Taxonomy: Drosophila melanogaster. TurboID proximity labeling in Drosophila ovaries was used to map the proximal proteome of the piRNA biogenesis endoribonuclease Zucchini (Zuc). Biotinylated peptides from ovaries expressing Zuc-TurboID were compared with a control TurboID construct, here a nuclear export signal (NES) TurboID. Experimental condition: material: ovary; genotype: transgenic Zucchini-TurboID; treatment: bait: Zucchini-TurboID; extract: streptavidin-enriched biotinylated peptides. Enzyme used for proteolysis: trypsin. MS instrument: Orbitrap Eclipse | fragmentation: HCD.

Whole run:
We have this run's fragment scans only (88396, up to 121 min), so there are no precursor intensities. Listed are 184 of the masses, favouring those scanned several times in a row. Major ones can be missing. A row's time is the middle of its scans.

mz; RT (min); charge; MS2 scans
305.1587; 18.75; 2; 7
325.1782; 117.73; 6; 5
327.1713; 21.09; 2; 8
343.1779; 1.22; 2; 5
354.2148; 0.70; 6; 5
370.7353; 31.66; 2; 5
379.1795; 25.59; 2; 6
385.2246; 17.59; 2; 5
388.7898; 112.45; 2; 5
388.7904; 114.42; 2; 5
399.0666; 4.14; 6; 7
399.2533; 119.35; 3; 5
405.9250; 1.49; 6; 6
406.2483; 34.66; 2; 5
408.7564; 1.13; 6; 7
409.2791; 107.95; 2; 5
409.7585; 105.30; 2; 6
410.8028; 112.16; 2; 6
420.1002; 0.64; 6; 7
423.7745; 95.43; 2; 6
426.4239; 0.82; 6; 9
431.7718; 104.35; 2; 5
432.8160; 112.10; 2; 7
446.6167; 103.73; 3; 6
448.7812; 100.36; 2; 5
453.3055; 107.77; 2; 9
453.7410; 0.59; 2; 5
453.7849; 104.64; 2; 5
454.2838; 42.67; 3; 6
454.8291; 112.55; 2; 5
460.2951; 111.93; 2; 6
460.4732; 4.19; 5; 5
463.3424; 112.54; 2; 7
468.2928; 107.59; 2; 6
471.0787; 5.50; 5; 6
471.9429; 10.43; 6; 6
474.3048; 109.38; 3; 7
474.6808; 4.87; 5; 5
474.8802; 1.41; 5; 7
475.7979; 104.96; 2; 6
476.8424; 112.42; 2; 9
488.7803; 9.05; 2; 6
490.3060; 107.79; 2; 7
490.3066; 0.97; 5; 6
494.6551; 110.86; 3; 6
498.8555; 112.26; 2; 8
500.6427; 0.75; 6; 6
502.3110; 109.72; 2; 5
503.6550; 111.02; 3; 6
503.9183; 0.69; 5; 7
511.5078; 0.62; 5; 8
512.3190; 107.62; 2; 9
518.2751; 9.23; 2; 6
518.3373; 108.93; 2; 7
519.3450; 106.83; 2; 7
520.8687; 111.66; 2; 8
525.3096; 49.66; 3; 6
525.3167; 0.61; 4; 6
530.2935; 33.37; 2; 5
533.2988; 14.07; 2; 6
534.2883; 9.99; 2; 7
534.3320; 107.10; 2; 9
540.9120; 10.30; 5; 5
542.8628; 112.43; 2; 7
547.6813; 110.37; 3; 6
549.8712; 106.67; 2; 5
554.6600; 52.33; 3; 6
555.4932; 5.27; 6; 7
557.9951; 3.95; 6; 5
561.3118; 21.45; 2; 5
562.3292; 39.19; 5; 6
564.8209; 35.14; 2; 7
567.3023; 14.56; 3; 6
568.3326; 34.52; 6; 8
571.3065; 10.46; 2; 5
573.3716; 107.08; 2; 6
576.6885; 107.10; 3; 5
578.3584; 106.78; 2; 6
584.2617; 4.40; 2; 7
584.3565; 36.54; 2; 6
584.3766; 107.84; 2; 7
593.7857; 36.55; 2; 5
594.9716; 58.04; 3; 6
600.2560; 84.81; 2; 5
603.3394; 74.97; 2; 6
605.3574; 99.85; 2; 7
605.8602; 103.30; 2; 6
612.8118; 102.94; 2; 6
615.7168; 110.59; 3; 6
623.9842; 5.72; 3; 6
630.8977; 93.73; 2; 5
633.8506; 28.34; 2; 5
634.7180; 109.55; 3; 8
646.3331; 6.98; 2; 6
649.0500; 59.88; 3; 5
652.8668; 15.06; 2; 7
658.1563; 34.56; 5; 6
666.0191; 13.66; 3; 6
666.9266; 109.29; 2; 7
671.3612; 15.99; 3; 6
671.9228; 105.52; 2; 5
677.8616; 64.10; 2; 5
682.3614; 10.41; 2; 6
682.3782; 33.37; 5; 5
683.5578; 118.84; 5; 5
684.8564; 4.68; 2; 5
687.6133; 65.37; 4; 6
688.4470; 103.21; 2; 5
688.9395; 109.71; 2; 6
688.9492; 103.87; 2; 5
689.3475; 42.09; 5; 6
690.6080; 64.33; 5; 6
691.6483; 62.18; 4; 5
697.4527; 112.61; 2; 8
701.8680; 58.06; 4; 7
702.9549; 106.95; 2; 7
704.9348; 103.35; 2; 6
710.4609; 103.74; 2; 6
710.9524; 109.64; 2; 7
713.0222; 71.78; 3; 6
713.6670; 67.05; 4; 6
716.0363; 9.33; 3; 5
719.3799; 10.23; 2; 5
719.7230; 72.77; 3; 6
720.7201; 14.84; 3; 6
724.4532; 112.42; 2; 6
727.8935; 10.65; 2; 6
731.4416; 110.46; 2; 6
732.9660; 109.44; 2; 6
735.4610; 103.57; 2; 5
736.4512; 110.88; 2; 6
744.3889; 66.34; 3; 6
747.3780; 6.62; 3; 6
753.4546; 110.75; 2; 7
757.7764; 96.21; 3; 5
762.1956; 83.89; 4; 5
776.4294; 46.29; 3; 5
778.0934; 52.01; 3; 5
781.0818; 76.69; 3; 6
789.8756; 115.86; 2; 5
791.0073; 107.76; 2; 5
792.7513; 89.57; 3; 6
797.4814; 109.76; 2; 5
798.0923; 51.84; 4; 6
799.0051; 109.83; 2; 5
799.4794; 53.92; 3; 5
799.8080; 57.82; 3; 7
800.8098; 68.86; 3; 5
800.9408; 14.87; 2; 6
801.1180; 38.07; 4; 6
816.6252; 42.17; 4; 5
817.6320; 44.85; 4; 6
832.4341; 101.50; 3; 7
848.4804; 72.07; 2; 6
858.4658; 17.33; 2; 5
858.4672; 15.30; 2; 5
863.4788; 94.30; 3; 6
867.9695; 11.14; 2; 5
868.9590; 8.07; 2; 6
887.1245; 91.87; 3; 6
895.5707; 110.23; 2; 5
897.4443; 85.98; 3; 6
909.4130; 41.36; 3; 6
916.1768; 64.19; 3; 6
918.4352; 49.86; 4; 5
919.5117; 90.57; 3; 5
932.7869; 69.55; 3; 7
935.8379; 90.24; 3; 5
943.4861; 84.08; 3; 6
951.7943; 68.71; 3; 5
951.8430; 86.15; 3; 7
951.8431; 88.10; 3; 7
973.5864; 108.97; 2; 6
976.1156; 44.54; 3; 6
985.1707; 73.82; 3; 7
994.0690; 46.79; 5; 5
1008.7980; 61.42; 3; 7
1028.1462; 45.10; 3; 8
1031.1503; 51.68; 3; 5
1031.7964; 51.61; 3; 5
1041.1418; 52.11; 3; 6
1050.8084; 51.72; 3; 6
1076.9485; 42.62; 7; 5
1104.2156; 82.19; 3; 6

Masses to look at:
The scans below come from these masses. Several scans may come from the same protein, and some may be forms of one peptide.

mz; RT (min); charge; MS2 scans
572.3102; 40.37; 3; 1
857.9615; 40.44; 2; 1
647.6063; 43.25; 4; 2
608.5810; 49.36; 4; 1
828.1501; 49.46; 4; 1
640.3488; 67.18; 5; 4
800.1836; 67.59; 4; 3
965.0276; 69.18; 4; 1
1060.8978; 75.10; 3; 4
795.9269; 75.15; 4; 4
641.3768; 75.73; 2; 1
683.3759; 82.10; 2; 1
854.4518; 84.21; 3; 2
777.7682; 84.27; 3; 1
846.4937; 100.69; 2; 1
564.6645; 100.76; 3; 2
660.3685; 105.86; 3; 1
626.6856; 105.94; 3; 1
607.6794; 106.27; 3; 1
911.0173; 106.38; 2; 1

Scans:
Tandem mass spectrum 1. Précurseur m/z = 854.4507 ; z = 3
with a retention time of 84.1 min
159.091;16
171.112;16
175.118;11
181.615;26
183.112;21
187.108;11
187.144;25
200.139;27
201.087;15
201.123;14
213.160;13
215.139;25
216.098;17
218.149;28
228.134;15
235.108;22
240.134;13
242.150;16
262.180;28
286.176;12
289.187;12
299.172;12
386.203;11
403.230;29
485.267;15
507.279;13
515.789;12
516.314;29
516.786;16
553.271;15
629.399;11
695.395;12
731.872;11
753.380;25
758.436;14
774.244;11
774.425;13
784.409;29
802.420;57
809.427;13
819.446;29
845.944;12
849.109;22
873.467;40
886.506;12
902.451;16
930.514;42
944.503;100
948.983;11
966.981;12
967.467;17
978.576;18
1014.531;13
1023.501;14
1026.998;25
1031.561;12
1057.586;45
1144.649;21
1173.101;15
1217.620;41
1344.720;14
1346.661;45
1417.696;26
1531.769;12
Candidate sequences:
1) EAAFRNIKTIAEC[Carbamidomethyl]LADELINAAK (prob. 99%)
Ion assignments: 218.149 [y2 +AK], 289.187 [y3 +A], 403.230 [y4 +N], 516.314 [y5 +I], 629.399 [y6 +L], 758.436 [y7 +E], 873.467 [y8 +D], 944.503 [y9 +A], 1057.586 [y10 +L], 1217.620 [y11 +C[Carbamidomethyl]], 1346.661 [y12 +E], 1417.696 [y13 +A], 201.087 [b2 +EA], 802.420 [b7], 930.514 [b8 +K], 1031.561 [b9 +T], 1144.649 [b10 +I], 1344.720 [b12 +AE], 809.427 [b14^2+ +C[Carbamidomethyl]L], 902.451 [b16^2+ +AD], 966.981 [b17^2+ +E], 200.139 [y2-18], 201.123 [y2-17], 386.203 [y4-17], 784.409 [b7-18], 1014.531 [b9-17], 507.279 [b9-18^2+], 774.425 [a7], 187.144 [int. TI-28], 215.139 [int. TI], 228.134 [int. NI], 286.176 [int. TIA], 299.172 [int. INA]

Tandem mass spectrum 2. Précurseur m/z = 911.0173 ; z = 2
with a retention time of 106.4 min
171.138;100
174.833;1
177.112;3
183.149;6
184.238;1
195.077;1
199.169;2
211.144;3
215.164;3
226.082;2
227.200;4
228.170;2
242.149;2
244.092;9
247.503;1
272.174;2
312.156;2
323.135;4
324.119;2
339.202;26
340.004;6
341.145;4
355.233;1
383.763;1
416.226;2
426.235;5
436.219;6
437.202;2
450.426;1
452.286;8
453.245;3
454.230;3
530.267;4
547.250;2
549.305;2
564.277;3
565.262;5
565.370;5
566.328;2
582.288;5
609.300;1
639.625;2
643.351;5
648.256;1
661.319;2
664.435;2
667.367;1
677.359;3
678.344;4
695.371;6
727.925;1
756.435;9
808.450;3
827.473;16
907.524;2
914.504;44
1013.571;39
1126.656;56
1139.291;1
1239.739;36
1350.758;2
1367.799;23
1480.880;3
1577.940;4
Candidate sequences:
1) ENPLQILVSAIINSGPR (prob. 99%)
Ion assignments: 272.174 [y2 +PR], 416.226 [y4 +SG], 530.267 [y5 +N], 643.351 [y6 +I], 756.435 [y7 +I], 827.473 [y8 +A], 914.504 [y9 +S], 1013.571 [y10 +V], 1126.656 [y11 +L], 1239.739 [y12 +I], 1367.799 [y13 +Q], 1480.880 [y14 +L], 1577.940 [y15 +P], 244.092 [b2 +EN], 341.145 [b3 +P], 454.230 [b4 +L], 582.288 [b5 +Q], 695.371 [b6 +I], 808.450 [b7 +L], 907.524 [b8 +V], 226.082 [b2-18], 323.135 [b3-18], 324.119 [b3-17], 436.219 [b4-18], 437.202 [b4-17], 564.277 [b5-18], 565.262 [b5-17], 677.359 [b6-18], 678.344 [b6-17], 426.235 [a4], 183.149 [int. PL-28], 211.144 [int. PL], 242.149 [int. LQ], 339.202 [int. PLQ], 355.233 [int. LQI], 452.286 [int. PLQI], 453.245 [int. NPLQ], 565.370 [int. PLQIL], 664.435 [int. PLQILV]

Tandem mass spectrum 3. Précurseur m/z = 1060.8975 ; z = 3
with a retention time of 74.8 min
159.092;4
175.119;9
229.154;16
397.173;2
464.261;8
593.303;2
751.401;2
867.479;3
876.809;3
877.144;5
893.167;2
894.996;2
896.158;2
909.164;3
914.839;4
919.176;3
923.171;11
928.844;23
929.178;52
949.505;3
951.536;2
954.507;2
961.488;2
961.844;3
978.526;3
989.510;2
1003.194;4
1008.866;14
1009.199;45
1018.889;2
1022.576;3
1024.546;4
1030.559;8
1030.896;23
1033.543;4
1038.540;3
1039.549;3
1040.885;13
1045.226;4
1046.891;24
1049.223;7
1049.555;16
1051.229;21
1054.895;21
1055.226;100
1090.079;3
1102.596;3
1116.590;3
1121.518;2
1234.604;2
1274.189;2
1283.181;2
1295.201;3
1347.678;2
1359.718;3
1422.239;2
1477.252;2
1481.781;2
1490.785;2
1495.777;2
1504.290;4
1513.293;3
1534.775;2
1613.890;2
Candidate sequences:
1) [Gln->pyro-Glu]-QAVDVSPLRRVNQAIWLLC[Carbamidomethyl]TGAREAAFR (prob. 45%)
2) [Gln->pyro-Glu]-QAVDVSPLRRVNQAIWLIC[Carbamidomethyl]TGAREAAFR (prob. 45%)
Ion assignments (first sequence): 175.119 [y1 +R], 464.261 [y4 +AAF], 593.303 [y5 +E], 1038.540 [y18^2+], 1116.590 [y19^2+ +R], 397.173 [b4], 949.505 [b9], 961.488 [y9-17], 1121.518 [y10-17], 1234.604 [y11-17], 1347.678 [y12-17], 1490.785 [y26-18^2+], 1613.890 [b15-17], 1054.895 [p-18^3+], 1055.226 [p-17^3+], 159.092 [imm(W)]

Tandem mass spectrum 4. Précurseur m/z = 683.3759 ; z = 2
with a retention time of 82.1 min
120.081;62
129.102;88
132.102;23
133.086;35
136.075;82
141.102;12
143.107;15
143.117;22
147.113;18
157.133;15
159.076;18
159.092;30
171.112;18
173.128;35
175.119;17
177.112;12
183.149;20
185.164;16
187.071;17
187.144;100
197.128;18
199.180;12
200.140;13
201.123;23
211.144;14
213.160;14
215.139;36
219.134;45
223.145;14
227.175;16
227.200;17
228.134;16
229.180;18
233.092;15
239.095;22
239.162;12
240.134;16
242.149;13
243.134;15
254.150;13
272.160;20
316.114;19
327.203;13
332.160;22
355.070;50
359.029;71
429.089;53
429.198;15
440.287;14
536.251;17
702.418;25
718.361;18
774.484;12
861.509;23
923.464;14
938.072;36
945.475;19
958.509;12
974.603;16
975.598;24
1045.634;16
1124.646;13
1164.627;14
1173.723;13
Candidate sequences: no peptide assigned

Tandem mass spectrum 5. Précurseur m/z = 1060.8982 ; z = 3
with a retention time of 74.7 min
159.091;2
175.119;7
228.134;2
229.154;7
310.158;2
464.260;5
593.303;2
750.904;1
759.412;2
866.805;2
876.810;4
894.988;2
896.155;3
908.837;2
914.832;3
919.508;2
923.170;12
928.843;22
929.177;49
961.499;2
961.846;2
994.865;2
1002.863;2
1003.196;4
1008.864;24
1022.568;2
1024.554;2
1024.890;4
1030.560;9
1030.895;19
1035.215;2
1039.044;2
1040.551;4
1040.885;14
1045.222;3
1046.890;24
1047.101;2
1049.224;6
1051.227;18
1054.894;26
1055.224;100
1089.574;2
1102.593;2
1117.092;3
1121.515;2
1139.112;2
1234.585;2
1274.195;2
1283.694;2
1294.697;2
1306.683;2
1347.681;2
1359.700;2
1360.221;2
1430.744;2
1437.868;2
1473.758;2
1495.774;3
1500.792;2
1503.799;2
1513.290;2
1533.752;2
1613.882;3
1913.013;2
Candidate sequences:
1) [Gln->pyro-Glu]-QAVDVSPLRRVNQAIWLLC[Carbamidomethyl]TGAREAAFR (prob. 30%)
2) [Gln->pyro-Glu]-QAVDVSPLRRVNQAIWLIC[Carbamidomethyl]TGAREAAFR (prob. 30%)
Ion assignments (first sequence): 175.119 [y1 +R], 464.260 [y4 +AAF], 593.303 [y5 +E], 759.412 [b14^2+], 1294.697 [b23^2+], 1503.799 [b27^2+], 1121.515 [y10-17], 1347.681 [y12-17], 1533.752 [y13-17], 1500.792 [b14-17], 750.904 [b14-17^2+], 1613.882 [b15-17], 1054.894 [p-18^3+], 1055.224 [p-17^3+], 159.091 [imm(W)]

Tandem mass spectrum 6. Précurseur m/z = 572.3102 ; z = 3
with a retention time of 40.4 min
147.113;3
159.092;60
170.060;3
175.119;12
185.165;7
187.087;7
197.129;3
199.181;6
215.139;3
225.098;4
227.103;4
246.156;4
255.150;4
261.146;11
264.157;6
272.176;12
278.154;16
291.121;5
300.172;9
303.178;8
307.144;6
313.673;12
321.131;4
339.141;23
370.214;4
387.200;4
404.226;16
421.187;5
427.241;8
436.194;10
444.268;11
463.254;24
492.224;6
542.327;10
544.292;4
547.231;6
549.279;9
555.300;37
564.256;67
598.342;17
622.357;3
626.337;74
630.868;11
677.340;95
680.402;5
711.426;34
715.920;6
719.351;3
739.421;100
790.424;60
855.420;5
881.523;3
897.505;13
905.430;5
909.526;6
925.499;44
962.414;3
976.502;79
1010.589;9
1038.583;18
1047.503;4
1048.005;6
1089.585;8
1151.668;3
Candidate sequences:
1) [Carbamidomethyl]-RVNQAIWLLC[Carbamidomethyl]TGAR (prob. 50%)
2) [Carbamidomethyl]-RVNQAIWLIC[Carbamidomethyl]TGAR (prob. 15%)
Ion assignments (first sequence): 175.119 [y1 +R], 246.156 [y2 +A], 303.178 [y3 +G], 404.226 [y4 +T], 564.256 [y5 +C[Carbamidomethyl]], 677.340 [y6 +L], 790.424 [y7 +L], 976.502 [y8 +W], 1089.585 [y9 +I], 427.241 [b3 +[Carbamidomethyl]-RVN], 555.300 [b4 +Q], 278.154 [b4^2+], 626.337 [b5 +A], 313.673 [b5^2+], 739.421 [b6 +I], 370.214 [b6^2+], 925.499 [b7 +W], 463.254 [b7^2+], 1038.583 [b8 +L], 1151.668 [b9 +L], 387.200 [y4-17], 547.231 [y5-17], 598.342 [a5], 711.426 [a6], 897.505 [a7], 1010.589 [a8], 272.176 [int. IW-28], 300.172 [int. IW], 159.092 [imm(W)]

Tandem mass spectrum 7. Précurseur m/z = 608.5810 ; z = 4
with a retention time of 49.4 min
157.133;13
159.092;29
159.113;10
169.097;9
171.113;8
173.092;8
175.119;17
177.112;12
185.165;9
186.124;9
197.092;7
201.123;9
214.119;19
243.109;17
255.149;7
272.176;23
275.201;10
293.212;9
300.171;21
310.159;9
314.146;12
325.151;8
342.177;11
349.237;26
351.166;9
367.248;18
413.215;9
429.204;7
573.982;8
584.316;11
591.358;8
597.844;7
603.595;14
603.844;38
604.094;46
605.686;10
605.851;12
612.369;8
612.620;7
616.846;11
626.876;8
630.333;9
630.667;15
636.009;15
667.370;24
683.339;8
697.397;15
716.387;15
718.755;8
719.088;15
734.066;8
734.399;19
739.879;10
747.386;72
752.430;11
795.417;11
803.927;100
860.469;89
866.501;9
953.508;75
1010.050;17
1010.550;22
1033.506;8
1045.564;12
Candidate sequences:
1) VNQAIWLLC[Carbamidomethyl]TGAREAAFRNIK (prob. 45%)
2) VNQAIWLIC[Carbamidomethyl]TGAREAAFRNIK (prob. 45%)
Ion assignments (first sequence): 616.846 [y11^2+], 667.370 [y12^2+ +T], 747.386 [y13^2+ +C[Carbamidomethyl]], 803.927 [y14^2+ +L], 860.469 [y15^2+ +L], 573.982 [y15^3+], 953.508 [y16^2+ +W], 636.009 [y16^3+], 1010.050 [y17^2+ +I], 1045.564 [y18^2+ +A], 214.119 [b2 +VN], 342.177 [b3 +Q], 413.215 [b4 +A], 795.417 [y14-17^2+], 197.092 [b2-17], 325.151 [b3-17], 186.124 [a2], 243.109 [int. NQ], 272.176 [int. IW-28], 300.171 [int. IW], 314.146 [int. NQA], 159.092 [imm(W)], 1010.550 [y17^2+ isotope]

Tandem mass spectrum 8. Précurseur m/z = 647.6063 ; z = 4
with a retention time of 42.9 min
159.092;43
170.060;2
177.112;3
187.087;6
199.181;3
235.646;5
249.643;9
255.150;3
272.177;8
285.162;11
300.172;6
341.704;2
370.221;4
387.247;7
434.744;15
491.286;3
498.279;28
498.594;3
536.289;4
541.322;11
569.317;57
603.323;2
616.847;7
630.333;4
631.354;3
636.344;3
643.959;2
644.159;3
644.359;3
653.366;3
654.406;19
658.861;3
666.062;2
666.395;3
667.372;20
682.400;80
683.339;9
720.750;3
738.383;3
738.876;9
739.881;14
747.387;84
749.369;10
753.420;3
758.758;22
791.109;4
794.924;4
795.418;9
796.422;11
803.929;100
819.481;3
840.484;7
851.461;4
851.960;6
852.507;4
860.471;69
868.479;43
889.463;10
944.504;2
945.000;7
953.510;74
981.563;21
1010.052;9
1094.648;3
Candidate sequences:
1) RVNQAIWLLC[Carbamidomethyl]TGAREAAFRNIK (prob. 45%)
2) RVNQAIWLIC[Carbamidomethyl]TGAREAAFRNIK (prob. 45%)
Ion assignments (first sequence): 819.481 [y7], 616.847 [y11^2+], 667.372 [y12^2+ +T], 747.387 [y13^2+ +C[Carbamidomethyl]], 498.594 [y13^3+], 803.929 [y14^2+ +L], 536.289 [y14^3+], 860.471 [y15^2+ +L], 953.510 [y16^2+ +W], 1010.052 [y17^2+ +I], 370.221 [b3 +RVN], 498.279 [b4 +Q], 249.643 [b4^2+], 569.317 [b5 +A], 285.162 [b5^2+], 682.400 [b6 +I], 341.704 [b6^2+], 868.479 [b7 +W], 434.744 [b7^2+], 981.563 [b8 +L], 491.286 [b8^2+], 1094.648 [b9 +L], 658.861 [y12-17^2+], 738.383 [y13-18^2+], 738.876 [y13-17^2+], 794.924 [y14-18^2+], 795.418 [y14-17^2+], 851.960 [y15-17^2+], 944.504 [y16-18^2+], 945.000 [y16-17^2+], 851.461 [b7-17], 541.322 [a5], 654.406 [a6], 840.484 [a7], 272.177 [int. IW-28], 300.172 [int. IW], 159.092 [imm(W)]

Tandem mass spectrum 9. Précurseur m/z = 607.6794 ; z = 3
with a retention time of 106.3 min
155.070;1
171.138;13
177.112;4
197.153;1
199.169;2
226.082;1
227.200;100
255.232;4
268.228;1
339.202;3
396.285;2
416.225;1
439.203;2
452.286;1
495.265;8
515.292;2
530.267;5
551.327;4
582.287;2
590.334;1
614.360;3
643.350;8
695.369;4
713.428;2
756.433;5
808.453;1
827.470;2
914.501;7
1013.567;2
The same neutral mass as scan 2, in a different charge state and at about the same time. Recurring here: scan 2's b7, y4, y5, y6, y7, y8, y9 and y10.
Candidate sequences:
1) ENPLQILVSAIINSGPR (prob. 99%)
Ion assignments: 416.225 [y4], 530.267 [y5 +N], 643.350 [y6 +I], 756.433 [y7 +I], 827.470 [y8 +A], 914.501 [y9 +S], 1013.567 [y10 +V], 582.287 [b5], 695.369 [b6 +I], 808.453 [b7 +L], 226.082 [b2-18]

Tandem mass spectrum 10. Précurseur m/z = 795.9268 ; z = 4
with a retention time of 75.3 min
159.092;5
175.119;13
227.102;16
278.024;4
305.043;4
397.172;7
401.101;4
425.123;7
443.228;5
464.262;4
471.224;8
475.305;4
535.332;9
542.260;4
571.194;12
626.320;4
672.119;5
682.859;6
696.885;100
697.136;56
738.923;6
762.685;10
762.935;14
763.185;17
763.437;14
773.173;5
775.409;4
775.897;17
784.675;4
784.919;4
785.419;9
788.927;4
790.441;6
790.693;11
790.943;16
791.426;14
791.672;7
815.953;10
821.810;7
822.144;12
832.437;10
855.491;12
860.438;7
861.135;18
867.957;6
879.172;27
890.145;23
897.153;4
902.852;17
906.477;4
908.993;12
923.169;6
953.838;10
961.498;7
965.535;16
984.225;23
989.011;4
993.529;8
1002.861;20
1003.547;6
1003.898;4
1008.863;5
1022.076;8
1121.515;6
Candidate sequences:
1) [Gln->pyro-Glu]-QAVDVSPLRRVNQAIWLLC[Carbamidomethyl]TGAREAAFR (prob. 45%)
2) [Gln->pyro-Glu]-QAVDVSPLRRVNQAIWLIC[Carbamidomethyl]TGAREAAFR (prob. 45%)
Ion assignments (first sequence): 175.119 [y1 +R], 464.262 [y4 +AAF], 626.320 [y11^2+], 682.859 [y12^2+ +L], 775.897 [y13^2+ +W], 832.437 [y14^2+ +I], 867.957 [y15^2+ +A], 989.011 [y17^2+ +NQ], 397.172 [b4], 815.953 [b15^2+], 908.993 [b16^2+ +W], 965.535 [b17^2+ +L], 1022.076 [b18^2+ +L], 906.477 [b24^3+], 953.838 [b26^3+ +AA], 1002.861 [b27^3+ +F], 860.438 [y8-17], 1121.515 [y10-17], 791.426 [p-18^4+], 791.672 [p-17^4+], 159.092 [imm(W)]

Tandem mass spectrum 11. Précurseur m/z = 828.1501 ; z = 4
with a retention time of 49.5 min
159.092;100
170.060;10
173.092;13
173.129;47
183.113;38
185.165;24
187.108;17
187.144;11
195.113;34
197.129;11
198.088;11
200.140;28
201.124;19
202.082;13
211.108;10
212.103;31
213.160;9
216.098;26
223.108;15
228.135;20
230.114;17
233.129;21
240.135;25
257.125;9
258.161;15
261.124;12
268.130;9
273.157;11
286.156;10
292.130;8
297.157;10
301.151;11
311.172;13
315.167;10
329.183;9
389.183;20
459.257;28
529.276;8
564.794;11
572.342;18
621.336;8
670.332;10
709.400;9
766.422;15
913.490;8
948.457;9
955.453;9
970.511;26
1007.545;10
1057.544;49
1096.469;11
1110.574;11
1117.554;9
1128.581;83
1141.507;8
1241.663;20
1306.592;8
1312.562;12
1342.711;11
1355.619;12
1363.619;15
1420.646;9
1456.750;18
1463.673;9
Candidate sequences:
1) ATGAQSAYC[Carbamidomethyl]C[Carbamidomethyl]WKQVEINTIASGFGHLGPASK (prob. 90%)
Ion assignments: 459.257 [y5], 572.342 [y6 +L], 709.400 [y7 +H], 766.422 [y8 +G], 913.490 [y9 +F], 970.511 [y10 +G], 1057.544 [y11 +S], 529.276 [y11^2+], 1128.581 [y12 +A], 564.794 [y12^2+], 1241.663 [y13 +I], 621.336 [y13^2+], 1342.711 [y14 +T], 1456.750 [y15 +N], 173.092 [b2 +AT], 230.114 [b3 +G], 301.151 [b4 +A], 1110.574 [y12-18], 212.103 [b3-18], 273.157 [a4], 198.088 [int. QS-18], 200.140 [int. QV-28], 216.098 [int. QS], 228.135 [int. QV], 257.125 [int. GAQ], 292.130 [int. SGF], 311.172 [int. INT-18], 329.183 [int. INT], 159.092 [imm(W)]

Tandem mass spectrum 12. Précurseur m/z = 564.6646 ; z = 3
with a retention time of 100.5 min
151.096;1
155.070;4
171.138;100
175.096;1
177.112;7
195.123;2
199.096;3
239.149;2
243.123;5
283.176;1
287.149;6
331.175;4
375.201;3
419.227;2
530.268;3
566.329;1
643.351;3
Compared with scan 9, the neutral mass is about 129.04 Da lighter. Shared peaks include scan 9's y5 and y6. Shifted by that mass: scan 9's b6 to 566.329 (b5 here).
Candidate sequences:
1) NPLQILVSAIINSGPR (prob. 60%)
Ion assignments: 530.268 [y5], 643.351 [y6 +I], 566.329 [b5]

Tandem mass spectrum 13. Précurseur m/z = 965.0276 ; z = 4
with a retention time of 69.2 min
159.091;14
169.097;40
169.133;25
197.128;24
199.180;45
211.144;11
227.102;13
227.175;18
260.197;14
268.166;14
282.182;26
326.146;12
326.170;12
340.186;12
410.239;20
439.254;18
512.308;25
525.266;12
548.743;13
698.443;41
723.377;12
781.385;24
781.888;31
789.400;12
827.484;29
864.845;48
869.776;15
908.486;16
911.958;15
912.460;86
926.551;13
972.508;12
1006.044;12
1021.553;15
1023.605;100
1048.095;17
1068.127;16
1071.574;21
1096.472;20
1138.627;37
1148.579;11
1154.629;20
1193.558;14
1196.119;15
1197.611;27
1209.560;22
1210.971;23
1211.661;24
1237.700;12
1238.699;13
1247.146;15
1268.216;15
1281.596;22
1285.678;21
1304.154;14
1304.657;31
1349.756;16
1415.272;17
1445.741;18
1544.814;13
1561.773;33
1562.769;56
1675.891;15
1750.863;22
Candidate sequences: not identified

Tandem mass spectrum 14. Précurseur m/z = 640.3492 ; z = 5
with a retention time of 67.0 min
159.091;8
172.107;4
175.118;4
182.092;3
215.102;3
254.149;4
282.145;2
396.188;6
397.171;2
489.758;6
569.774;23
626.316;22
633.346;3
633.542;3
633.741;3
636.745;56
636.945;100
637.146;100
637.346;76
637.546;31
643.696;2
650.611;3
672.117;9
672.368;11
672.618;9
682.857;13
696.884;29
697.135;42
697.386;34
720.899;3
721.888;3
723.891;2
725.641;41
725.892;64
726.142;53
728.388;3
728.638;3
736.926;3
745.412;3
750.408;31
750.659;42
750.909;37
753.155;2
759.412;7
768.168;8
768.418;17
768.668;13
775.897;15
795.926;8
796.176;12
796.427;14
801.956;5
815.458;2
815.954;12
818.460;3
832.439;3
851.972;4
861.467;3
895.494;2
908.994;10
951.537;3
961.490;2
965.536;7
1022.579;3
Candidate sequences:
1) QAVDVSPLRRVNQAIWLLC[Carbamidomethyl]TGAREAAFR (prob. 45%)
2) QAVDVSPLRRVNQAIWLIC[Carbamidomethyl]TGAREAAFR (prob. 45%)
Ion assignments (first sequence): 175.118 [y1 +R], 489.758 [y9^2+], 569.774 [y10^2+ +C[Carbamidomethyl]], 626.316 [y11^2+ +L], 682.857 [y12^2+ +L], 775.897 [y13^2+ +W], 832.439 [y14^2+ +I], 961.490 [y9-17], 182.092 [b2-18], 282.145 [b3-17], 396.188 [b4-18], 397.171 [b4-17], 723.891 [b13-17^2+], 759.412 [b14-17^2+], 815.458 [b15-18^2+], 815.954 [b15-17^2+], 908.994 [b16-17^2+], 965.536 [b17-17^2+], 172.107 [a2], 636.745 [p-18^5+], 636.945 [p-17^5+], 159.091 [imm(W)], 637.146 [p-17^5+ isotope], 637.346 [p-17^5+ 2nd isotope], 637.546 [p-17^5+ 3rd isotope]

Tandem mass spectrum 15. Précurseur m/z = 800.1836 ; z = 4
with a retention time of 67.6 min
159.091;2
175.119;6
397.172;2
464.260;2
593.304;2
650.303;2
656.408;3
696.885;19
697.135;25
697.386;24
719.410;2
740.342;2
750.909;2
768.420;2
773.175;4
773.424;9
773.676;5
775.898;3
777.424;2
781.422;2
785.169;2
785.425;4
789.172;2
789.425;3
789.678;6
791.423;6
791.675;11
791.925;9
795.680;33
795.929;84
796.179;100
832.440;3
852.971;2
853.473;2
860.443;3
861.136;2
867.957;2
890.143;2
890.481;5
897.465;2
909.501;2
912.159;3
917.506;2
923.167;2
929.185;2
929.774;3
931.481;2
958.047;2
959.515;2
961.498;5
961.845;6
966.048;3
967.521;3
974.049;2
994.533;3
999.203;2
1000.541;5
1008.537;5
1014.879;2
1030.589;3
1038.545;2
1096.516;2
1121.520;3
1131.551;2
Candidate sequences:
1) QAVDVSPLRRVNQAIWLLC[Carbamidomethyl]TGAREAAFR (prob. 45%)
2) QAVDVSPLRRVNQAIWLIC[Carbamidomethyl]TGAREAAFR (prob. 45%)
Ion assignments (first sequence): 175.119 [y1 +R], 464.260 [y4 +AAF], 593.304 [y5 +E], 775.898 [y13^2+], 832.440 [y14^2+ +I], 867.957 [y15^2+ +A], 1038.545 [y18^2+ +VNQ], 917.506 [b16^2+], 974.049 [b17^2+ +L], 1030.589 [b18^2+ +L], 912.159 [b24^3+], 959.515 [b26^3+ +AA], 1008.537 [b27^3+ +F], 860.443 [y8-17], 1121.520 [y10-17], 397.172 [b4-17], 795.680 [p-18^4+], 795.929 [p-17^4+], 159.091 [imm(W)], 796.179 [p-17^4+ isotope]

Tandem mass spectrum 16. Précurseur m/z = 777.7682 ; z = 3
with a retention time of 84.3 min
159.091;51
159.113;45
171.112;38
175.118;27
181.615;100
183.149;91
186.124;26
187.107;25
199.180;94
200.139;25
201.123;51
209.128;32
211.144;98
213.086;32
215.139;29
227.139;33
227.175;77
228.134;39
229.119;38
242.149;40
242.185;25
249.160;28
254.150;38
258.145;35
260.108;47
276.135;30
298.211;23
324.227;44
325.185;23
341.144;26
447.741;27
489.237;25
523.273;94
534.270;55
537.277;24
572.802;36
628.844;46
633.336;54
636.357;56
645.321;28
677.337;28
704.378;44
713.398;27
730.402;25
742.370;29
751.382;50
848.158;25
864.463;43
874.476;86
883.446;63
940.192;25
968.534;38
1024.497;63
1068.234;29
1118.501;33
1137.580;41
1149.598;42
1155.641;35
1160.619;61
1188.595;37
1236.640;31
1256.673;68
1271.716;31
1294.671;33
Candidate sequences:
1) LIPLLPDYIGVLC[Carbamidomethyl]IDLPGHGR (prob. 50%)
2) LIPLLPDYLGVLC[Carbamidomethyl]IDLPGHGR (prob. 50%)
Ion assignments (first sequence): 175.118 [y1 +R], 523.273 [y5], 636.357 [y6 +L], 751.382 [y7 +D], 864.463 [y8 +I], 1024.497 [y9 +C[Carbamidomethyl]], 1137.580 [y10 +L], 1236.640 [y11 +V], 227.175 [b2 +LI], 324.227 [b3 +P], 199.180 [a2], 645.321 [int. PDYIGV]

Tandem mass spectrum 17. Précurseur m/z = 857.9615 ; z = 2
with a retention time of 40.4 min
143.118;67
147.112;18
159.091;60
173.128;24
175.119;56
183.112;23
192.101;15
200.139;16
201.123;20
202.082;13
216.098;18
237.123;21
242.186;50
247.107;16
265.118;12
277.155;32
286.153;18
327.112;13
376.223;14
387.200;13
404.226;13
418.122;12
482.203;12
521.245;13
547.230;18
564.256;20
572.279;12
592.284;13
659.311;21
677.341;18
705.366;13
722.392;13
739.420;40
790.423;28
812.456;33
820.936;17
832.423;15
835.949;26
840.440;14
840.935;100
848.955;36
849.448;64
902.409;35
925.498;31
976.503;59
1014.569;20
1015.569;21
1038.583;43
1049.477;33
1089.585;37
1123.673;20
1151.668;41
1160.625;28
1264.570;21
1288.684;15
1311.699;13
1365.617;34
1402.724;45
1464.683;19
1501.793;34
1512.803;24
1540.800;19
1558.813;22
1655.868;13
Candidate sequences:
1) [Carbamidomethyl]-RVNQAIWLLC[Carbamidomethyl]TGAR (prob. 55%)
2) [Carbamidomethyl]-RVNQAIWLIC[Carbamidomethyl]TGAR (prob. 20%)
Ion assignments (first sequence): 175.119 [y1 +R], 404.226 [y4 +TGA], 564.256 [y5 +C[Carbamidomethyl]], 677.341 [y6 +L], 790.423 [y7 +L], 976.503 [y8 +W], 1089.585 [y9 +I], 1160.625 [y10 +A], 1288.684 [y11 +Q], 1402.724 [y12 +N], 1501.793 [y13 +V], 739.420 [b6], 925.498 [b7 +W], 1038.583 [b8 +L], 1151.668 [b9 +L], 1311.699 [b10 +C[Carbamidomethyl]], 1540.800 [b13 +TGA], 286.153 [y3-17], 387.200 [y4-17], 547.230 [y5-17], 722.392 [b6-17], 1123.673 [a9], 1512.803 [a13], 848.955 [p-18^2+], 849.448 [p-17^2+], 159.091 [imm(W)]

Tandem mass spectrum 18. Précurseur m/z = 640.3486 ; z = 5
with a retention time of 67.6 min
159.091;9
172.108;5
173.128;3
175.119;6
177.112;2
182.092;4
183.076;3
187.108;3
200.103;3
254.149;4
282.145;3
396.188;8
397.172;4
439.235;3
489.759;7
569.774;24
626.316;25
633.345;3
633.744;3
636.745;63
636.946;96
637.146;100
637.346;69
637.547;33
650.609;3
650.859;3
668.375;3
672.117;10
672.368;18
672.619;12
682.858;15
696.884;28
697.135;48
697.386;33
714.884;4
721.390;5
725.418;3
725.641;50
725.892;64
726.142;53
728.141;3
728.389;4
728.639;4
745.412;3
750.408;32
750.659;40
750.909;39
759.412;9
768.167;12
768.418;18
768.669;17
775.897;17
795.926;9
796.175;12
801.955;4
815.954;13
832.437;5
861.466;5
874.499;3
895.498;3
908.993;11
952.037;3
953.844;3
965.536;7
Candidate sequences:
1) QAVDVSPLRRVNQAIWLLC[Carbamidomethyl]TGAREAAFR (prob. 45%)
2) QAVDVSPLRRVNQAIWLIC[Carbamidomethyl]TGAREAAFR (prob. 45%)
Ion assignments (first sequence): 175.119 [y1 +R], 439.235 [y8^2+], 489.759 [y9^2+ +T], 569.774 [y10^2+ +C[Carbamidomethyl]], 626.316 [y11^2+ +L], 682.858 [y12^2+ +L], 775.897 [y13^2+ +W], 832.437 [y14^2+ +I], 200.103 [b2 +QA], 668.375 [b12^2+], 182.092 [b2-18], 183.076 [b2-17], 282.145 [b3-17], 396.188 [b4-18], 397.172 [b4-17], 759.412 [b14-17^2+], 815.954 [b15-17^2+], 908.993 [b16-17^2+], 965.536 [b17-17^2+], 172.108 [a2], 636.745 [p-18^5+], 636.946 [p-17^5+], 159.091 [imm(W)], 637.146 [p-17^5+ isotope], 637.346 [p-17^5+ 2nd isotope], 637.547 [p-17^5+ 3rd isotope]

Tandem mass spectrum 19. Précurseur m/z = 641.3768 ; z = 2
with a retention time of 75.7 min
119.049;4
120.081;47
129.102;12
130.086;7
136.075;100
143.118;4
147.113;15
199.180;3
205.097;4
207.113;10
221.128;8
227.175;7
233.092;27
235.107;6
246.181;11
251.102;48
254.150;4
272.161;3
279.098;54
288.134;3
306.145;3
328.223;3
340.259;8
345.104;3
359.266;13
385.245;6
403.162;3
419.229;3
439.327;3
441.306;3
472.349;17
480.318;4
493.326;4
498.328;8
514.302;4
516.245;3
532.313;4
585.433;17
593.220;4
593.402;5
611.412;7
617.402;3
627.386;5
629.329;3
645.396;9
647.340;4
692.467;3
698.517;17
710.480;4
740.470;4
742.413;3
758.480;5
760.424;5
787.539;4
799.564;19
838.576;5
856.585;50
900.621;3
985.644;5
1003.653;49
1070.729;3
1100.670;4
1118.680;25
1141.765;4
Candidate sequences:
1) YDFGTLLLLVK (prob. 99%)
Ion assignments: 147.113 [y1 +K], 246.181 [y2 +V], 359.266 [y3 +L], 472.349 [y4 +L], 585.433 [y5 +L], 698.517 [y6 +L], 799.564 [y7 +T], 856.585 [y8 +G], 1003.653 [y9 +F], 1118.680 [y10 +D], 279.098 [b2 +YD], 129.102 [y1-18], 130.086 [y1-17], 838.576 [y8-18], 985.644 [y9-18], 493.326 [y9-18^2+], 1100.670 [y10-18], 251.102 [a2], 199.180 [int. LL-28], 205.097 [int. FG], 227.175 [int. LL], 254.150 [int. GTL-18], 272.161 [int. GTL], 288.134 [int. FGT-18], 306.145 [int. FGT], 328.223 [int. TLL], 340.259 [int. LLL], 385.245 [int. GTLL], 419.229 [int. FGTL], 439.327 [int. LLLV], 441.306 [int. TLLL], 120.081 [imm(F)], 136.075 [imm(Y)]

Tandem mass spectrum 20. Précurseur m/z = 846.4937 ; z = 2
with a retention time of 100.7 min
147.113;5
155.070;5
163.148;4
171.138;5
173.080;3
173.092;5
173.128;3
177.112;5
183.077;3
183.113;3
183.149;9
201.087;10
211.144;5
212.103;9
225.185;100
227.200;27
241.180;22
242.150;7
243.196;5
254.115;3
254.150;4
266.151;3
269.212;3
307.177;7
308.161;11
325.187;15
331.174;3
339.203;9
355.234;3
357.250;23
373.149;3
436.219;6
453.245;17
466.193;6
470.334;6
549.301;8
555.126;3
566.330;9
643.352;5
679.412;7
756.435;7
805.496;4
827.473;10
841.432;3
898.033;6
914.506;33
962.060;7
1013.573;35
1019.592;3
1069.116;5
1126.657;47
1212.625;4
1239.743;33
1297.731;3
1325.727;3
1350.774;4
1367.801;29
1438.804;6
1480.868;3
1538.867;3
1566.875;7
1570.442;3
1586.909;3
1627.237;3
Compared with scan 9, the neutral mass is about 129.04 Da lighter. Shared peaks include that scan's y6, y7, y8, y9 and y10. Shifted by that mass: that scan's b5 to 453.245 (b4 here), b6 to 566.330 (b5 here), b7 to 679.412 (b6 here).
Candidate sequences:
1) NPLQILVSAIINSGPR (prob. 99%)
Ion assignments: 643.352 [y6], 756.435 [y7 +I], 827.473 [y8 +A], 914.506 [y9 +S], 1013.573 [y10 +V], 1126.657 [y11 +L], 1239.743 [y12 +I], 1367.801 [y13 +Q], 212.103 [b2 +NP], 325.187 [b3 +L], 453.245 [b4 +Q], 566.330 [b5 +I], 679.412 [b6 +L], 1350.774 [y13-17], 307.177 [b3-18], 308.161 [b3-17], 436.219 [b4-17], 549.301 [b5-17], 183.149 [int. PL-28], 211.144 [int. PL], 242.150 [int. LQ], 339.203 [int. PLQ], 355.234 [int. LQI]

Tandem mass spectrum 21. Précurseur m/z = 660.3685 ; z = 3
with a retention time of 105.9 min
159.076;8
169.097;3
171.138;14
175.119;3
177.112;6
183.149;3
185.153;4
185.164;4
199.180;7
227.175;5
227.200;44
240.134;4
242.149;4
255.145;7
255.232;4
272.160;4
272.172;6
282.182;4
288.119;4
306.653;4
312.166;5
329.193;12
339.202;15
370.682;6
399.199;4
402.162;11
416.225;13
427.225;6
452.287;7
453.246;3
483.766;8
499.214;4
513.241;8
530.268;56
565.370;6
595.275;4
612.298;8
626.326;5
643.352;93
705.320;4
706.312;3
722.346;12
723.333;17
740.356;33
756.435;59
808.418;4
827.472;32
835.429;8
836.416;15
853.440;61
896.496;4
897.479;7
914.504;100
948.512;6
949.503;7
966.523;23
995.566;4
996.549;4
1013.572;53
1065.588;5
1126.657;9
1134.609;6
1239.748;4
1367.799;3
Against scan 2, this peptide measures about 158.06 Da heavier. The peaks in common include scan 2's y6, y7, y8, y9, y10, y11, y12 and y13. Shifted by that mass: that scan's b2 to 402.162 (b4 here), b3 to 499.214 (b5 here), b4 to 612.298 (b6 here), b5 to 740.356 (b7 here), b6 to 853.440 (b8 here).
Candidate sequences:
1) TGENPLQILVSAIINSGPR (prob. 99%)
Ion assignments: 175.119 [y1 +R], 272.172 [y2 +P], 329.193 [y3 +G], 416.225 [y4 +S], 530.268 [y5 +N], 643.352 [y6 +I], 756.435 [y7 +I], 827.472 [y8 +A], 914.504 [y9 +S], 1013.572 [y10 +V], 1126.657 [y11 +L], 1239.748 [y12 +I], 1367.799 [y13 +Q], 159.076 [b2 +TG], 288.119 [b3 +E], 402.162 [b4 +N], 499.214 [b5 +P], 612.298 [b6 +L], 740.356 [b7 +Q], 853.440 [b8 +I], 966.523 [b9 +L], 1065.588 [b10 +V], 255.145 [y2-17], 312.166 [y3-17], 399.199 [y4-17], 513.241 [y5-17], 626.326 [y6-17], 896.496 [y9-18], 897.479 [y9-17], 995.566 [y10-18], 996.549 [y10-17], 595.275 [b6-17], 722.346 [b7-18], 723.333 [b7-17], 835.429 [b8-18], 836.416 [b8-17], 948.512 [b9-18], 949.503 [b9-17], 1134.609 [b11-18], 199.180 [int. IL-28], 227.175 [int. IL], 242.149 [int. LQ], 272.160 [int. SAI], 339.202 [int. PLQ], 452.287 [int. PLQI], 453.246 [int. NPLQ], 565.370 [int. PLQIL]

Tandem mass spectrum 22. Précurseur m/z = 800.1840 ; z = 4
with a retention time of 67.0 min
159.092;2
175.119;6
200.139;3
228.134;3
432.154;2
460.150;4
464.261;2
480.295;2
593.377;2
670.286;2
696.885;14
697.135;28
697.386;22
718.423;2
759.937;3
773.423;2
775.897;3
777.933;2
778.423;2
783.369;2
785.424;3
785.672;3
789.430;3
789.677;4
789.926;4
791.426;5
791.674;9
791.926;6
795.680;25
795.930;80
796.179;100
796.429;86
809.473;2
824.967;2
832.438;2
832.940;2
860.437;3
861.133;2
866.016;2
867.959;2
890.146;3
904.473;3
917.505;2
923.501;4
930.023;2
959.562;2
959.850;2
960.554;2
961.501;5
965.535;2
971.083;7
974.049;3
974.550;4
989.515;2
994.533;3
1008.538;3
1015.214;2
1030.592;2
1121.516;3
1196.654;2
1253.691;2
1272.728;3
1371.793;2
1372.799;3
Candidate sequences:
1) QAVDVSPLRRVNQAIWLLC[Carbamidomethyl]TGAREAAFR (prob. 45%)
2) QAVDVSPLRRVNQAIWLIC[Carbamidomethyl]TGAREAAFR (prob. 45%)
Ion assignments (first sequence): 175.119 [y1 +R], 464.261 [y4 +AAF], 775.897 [y13^2+], 832.438 [y14^2+ +I], 867.959 [y15^2+ +A], 917.505 [b16^2+], 974.049 [b17^2+ +L], 1030.592 [b18^2+ +L], 1008.538 [b27^3+], 860.437 [y8-17], 1121.516 [y10-17], 965.535 [b17-17^2+], 795.680 [p-18^4+], 795.930 [p-17^4+], 159.092 [imm(W)], 796.179 [p-17^4+ isotope], 796.429 [p-17^4+ 2nd isotope], 832.940 [y14^2+ isotope], 974.550 [b17^2+ isotope]

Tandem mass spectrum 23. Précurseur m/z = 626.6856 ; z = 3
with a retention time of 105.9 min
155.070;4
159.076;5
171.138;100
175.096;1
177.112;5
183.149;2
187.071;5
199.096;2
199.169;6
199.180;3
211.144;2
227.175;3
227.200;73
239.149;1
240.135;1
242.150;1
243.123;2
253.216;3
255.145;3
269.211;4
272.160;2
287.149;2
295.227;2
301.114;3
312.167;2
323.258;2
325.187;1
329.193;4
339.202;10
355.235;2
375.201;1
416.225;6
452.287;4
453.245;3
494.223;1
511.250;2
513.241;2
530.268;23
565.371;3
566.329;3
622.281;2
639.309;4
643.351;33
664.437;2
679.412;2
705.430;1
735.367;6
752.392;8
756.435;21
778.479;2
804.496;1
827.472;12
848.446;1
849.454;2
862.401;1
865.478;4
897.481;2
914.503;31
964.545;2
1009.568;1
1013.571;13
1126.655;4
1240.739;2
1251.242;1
Relative to scan 2, the neutral mass is about 57.01 Da heavier. Recurring here: that scan's y4, y5, y6, y7, y8, y9, y10 and y11. Shifted by that mass: scan 2's b2 to 301.114 (b3 here), b4 to 511.250 (b5 here), b5 to 639.309 (b6 here), b6 to 752.392 (b7 here), b7 to 865.478 (b8 here).
Candidate sequences:
1) GENPLQILVSAIINSGPR (prob. 99%)
Ion assignments: 329.193 [y3 +GPR], 416.225 [y4 +S], 530.268 [y5 +N], 643.351 [y6 +I], 756.435 [y7 +I], 827.472 [y8 +A], 914.503 [y9 +S], 1013.571 [y10 +V], 1126.655 [y11 +L], 187.071 [b2 +GE], 301.114 [b3 +N], 511.250 [b5 +PL], 639.309 [b6 +Q], 752.392 [b7 +I], 865.478 [b8 +L], 964.545 [b9 +V], 255.145 [y2-17], 312.167 [y3-17], 513.241 [y5-17], 897.481 [y9-17], 494.223 [b5-17], 622.281 [b6-17], 735.367 [b7-17], 848.446 [b8-17], 159.076 [a2], 183.149 [int. PL-28], 199.180 [int. IL-28], 211.144 [int. PL], 227.175 [int. IL], 242.150 [int. LQ], 272.160 [int. SAI], 325.187 [int. NPL], 339.202 [int. PLQ], 355.235 [int. LQI], 452.287 [int. PLQI], 453.245 [int. NPLQ], 565.371 [int. PLQIL], 664.437 [int. PLQILV]

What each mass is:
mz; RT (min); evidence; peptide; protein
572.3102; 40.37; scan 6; [Carbamidomethyl]-RVNQAIWLLC[Carbamidomethyl]TGAR (only a guess); RpS5a (or a close relative), if the peptide is right
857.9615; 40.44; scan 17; [Carbamidomethyl]-RVNQAIWLLC[Carbamidomethyl]TGAR (uncertain); RpS5a (or a close relative), if the peptide is right
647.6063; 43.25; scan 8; RVNQAIWLLC[Carbamidomethyl]TGAREAAFRNIK (I or L uncertain); RpS5a (or a close relative)
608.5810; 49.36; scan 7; VNQAIWLLC[Carbamidomethyl]TGAREAAFRNIK (I or L uncertain); RpS5a (or a close relative)
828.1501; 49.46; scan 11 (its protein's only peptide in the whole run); ATGAQSAYC[Carbamidomethyl]C[Carbamidomethyl]WKQVEINTIASGFGHLGPASK; Gss2 (rests on one peptide)
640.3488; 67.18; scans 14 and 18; QAVDVSPLRRVNQAIWLLC[Carbamidomethyl]TGAREAAFR (I or L uncertain); RpS5a (or a close relative)
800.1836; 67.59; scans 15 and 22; QAVDVSPLRRVNQAIWLLC[Carbamidomethyl]TGAREAAFR (I or L uncertain); RpS5a (or a close relative)
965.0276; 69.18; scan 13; unknown; -
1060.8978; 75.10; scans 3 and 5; [Gln->pyro-Glu]-QAVDVSPLRRVNQAIWLLC[Carbamidomethyl]TGAREAAFR (I or L uncertain); RpS5a (or a close relative)
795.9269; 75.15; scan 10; [Gln->pyro-Glu]-QAVDVSPLRRVNQAIWLLC[Carbamidomethyl]TGAREAAFR (I or L uncertain); RpS5a (or a close relative)
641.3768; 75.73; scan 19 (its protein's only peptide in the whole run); YDFGTLLLLVK; CG9286 (rests on one peptide)
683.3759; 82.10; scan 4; unknown; -
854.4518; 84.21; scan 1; EAAFRNIKTIAEC[Carbamidomethyl]LADELINAAK; RpS5a
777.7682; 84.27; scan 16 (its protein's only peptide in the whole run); LIPLLPDYIGVLC[Carbamidomethyl]IDLPGHGR (I or L uncertain); IP11019p (Q4V4F9) (rests on one peptide)
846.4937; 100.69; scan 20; NPLQILVSAIINSGPR; RpS5a
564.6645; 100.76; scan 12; NPLQILVSAIINSGPR (uncertain); RpS5a, if the peptide is right
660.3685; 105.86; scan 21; TGENPLQILVSAIINSGPR; RpS5a
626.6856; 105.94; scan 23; GENPLQILVSAIINSGPR; RpS5a
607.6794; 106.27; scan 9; ENPLQILVSAIINSGPR; RpS5a
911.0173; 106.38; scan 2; ENPLQILVSAIINSGPR; RpS5a

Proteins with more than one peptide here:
- Scans 1, 2, 3, 7, 8, 9, 10, 14, 15, 18, 20, 21, 22 and 23: 8 peptides of Small ribosomal subunit protein uS7A (RpS5a, Q24186). These scans cover residues 128-146 and 161-206 of its 228 residues. 3 of the peptides could also come from a close relative. Scans 5, 6, 12 and 17 may belong here too.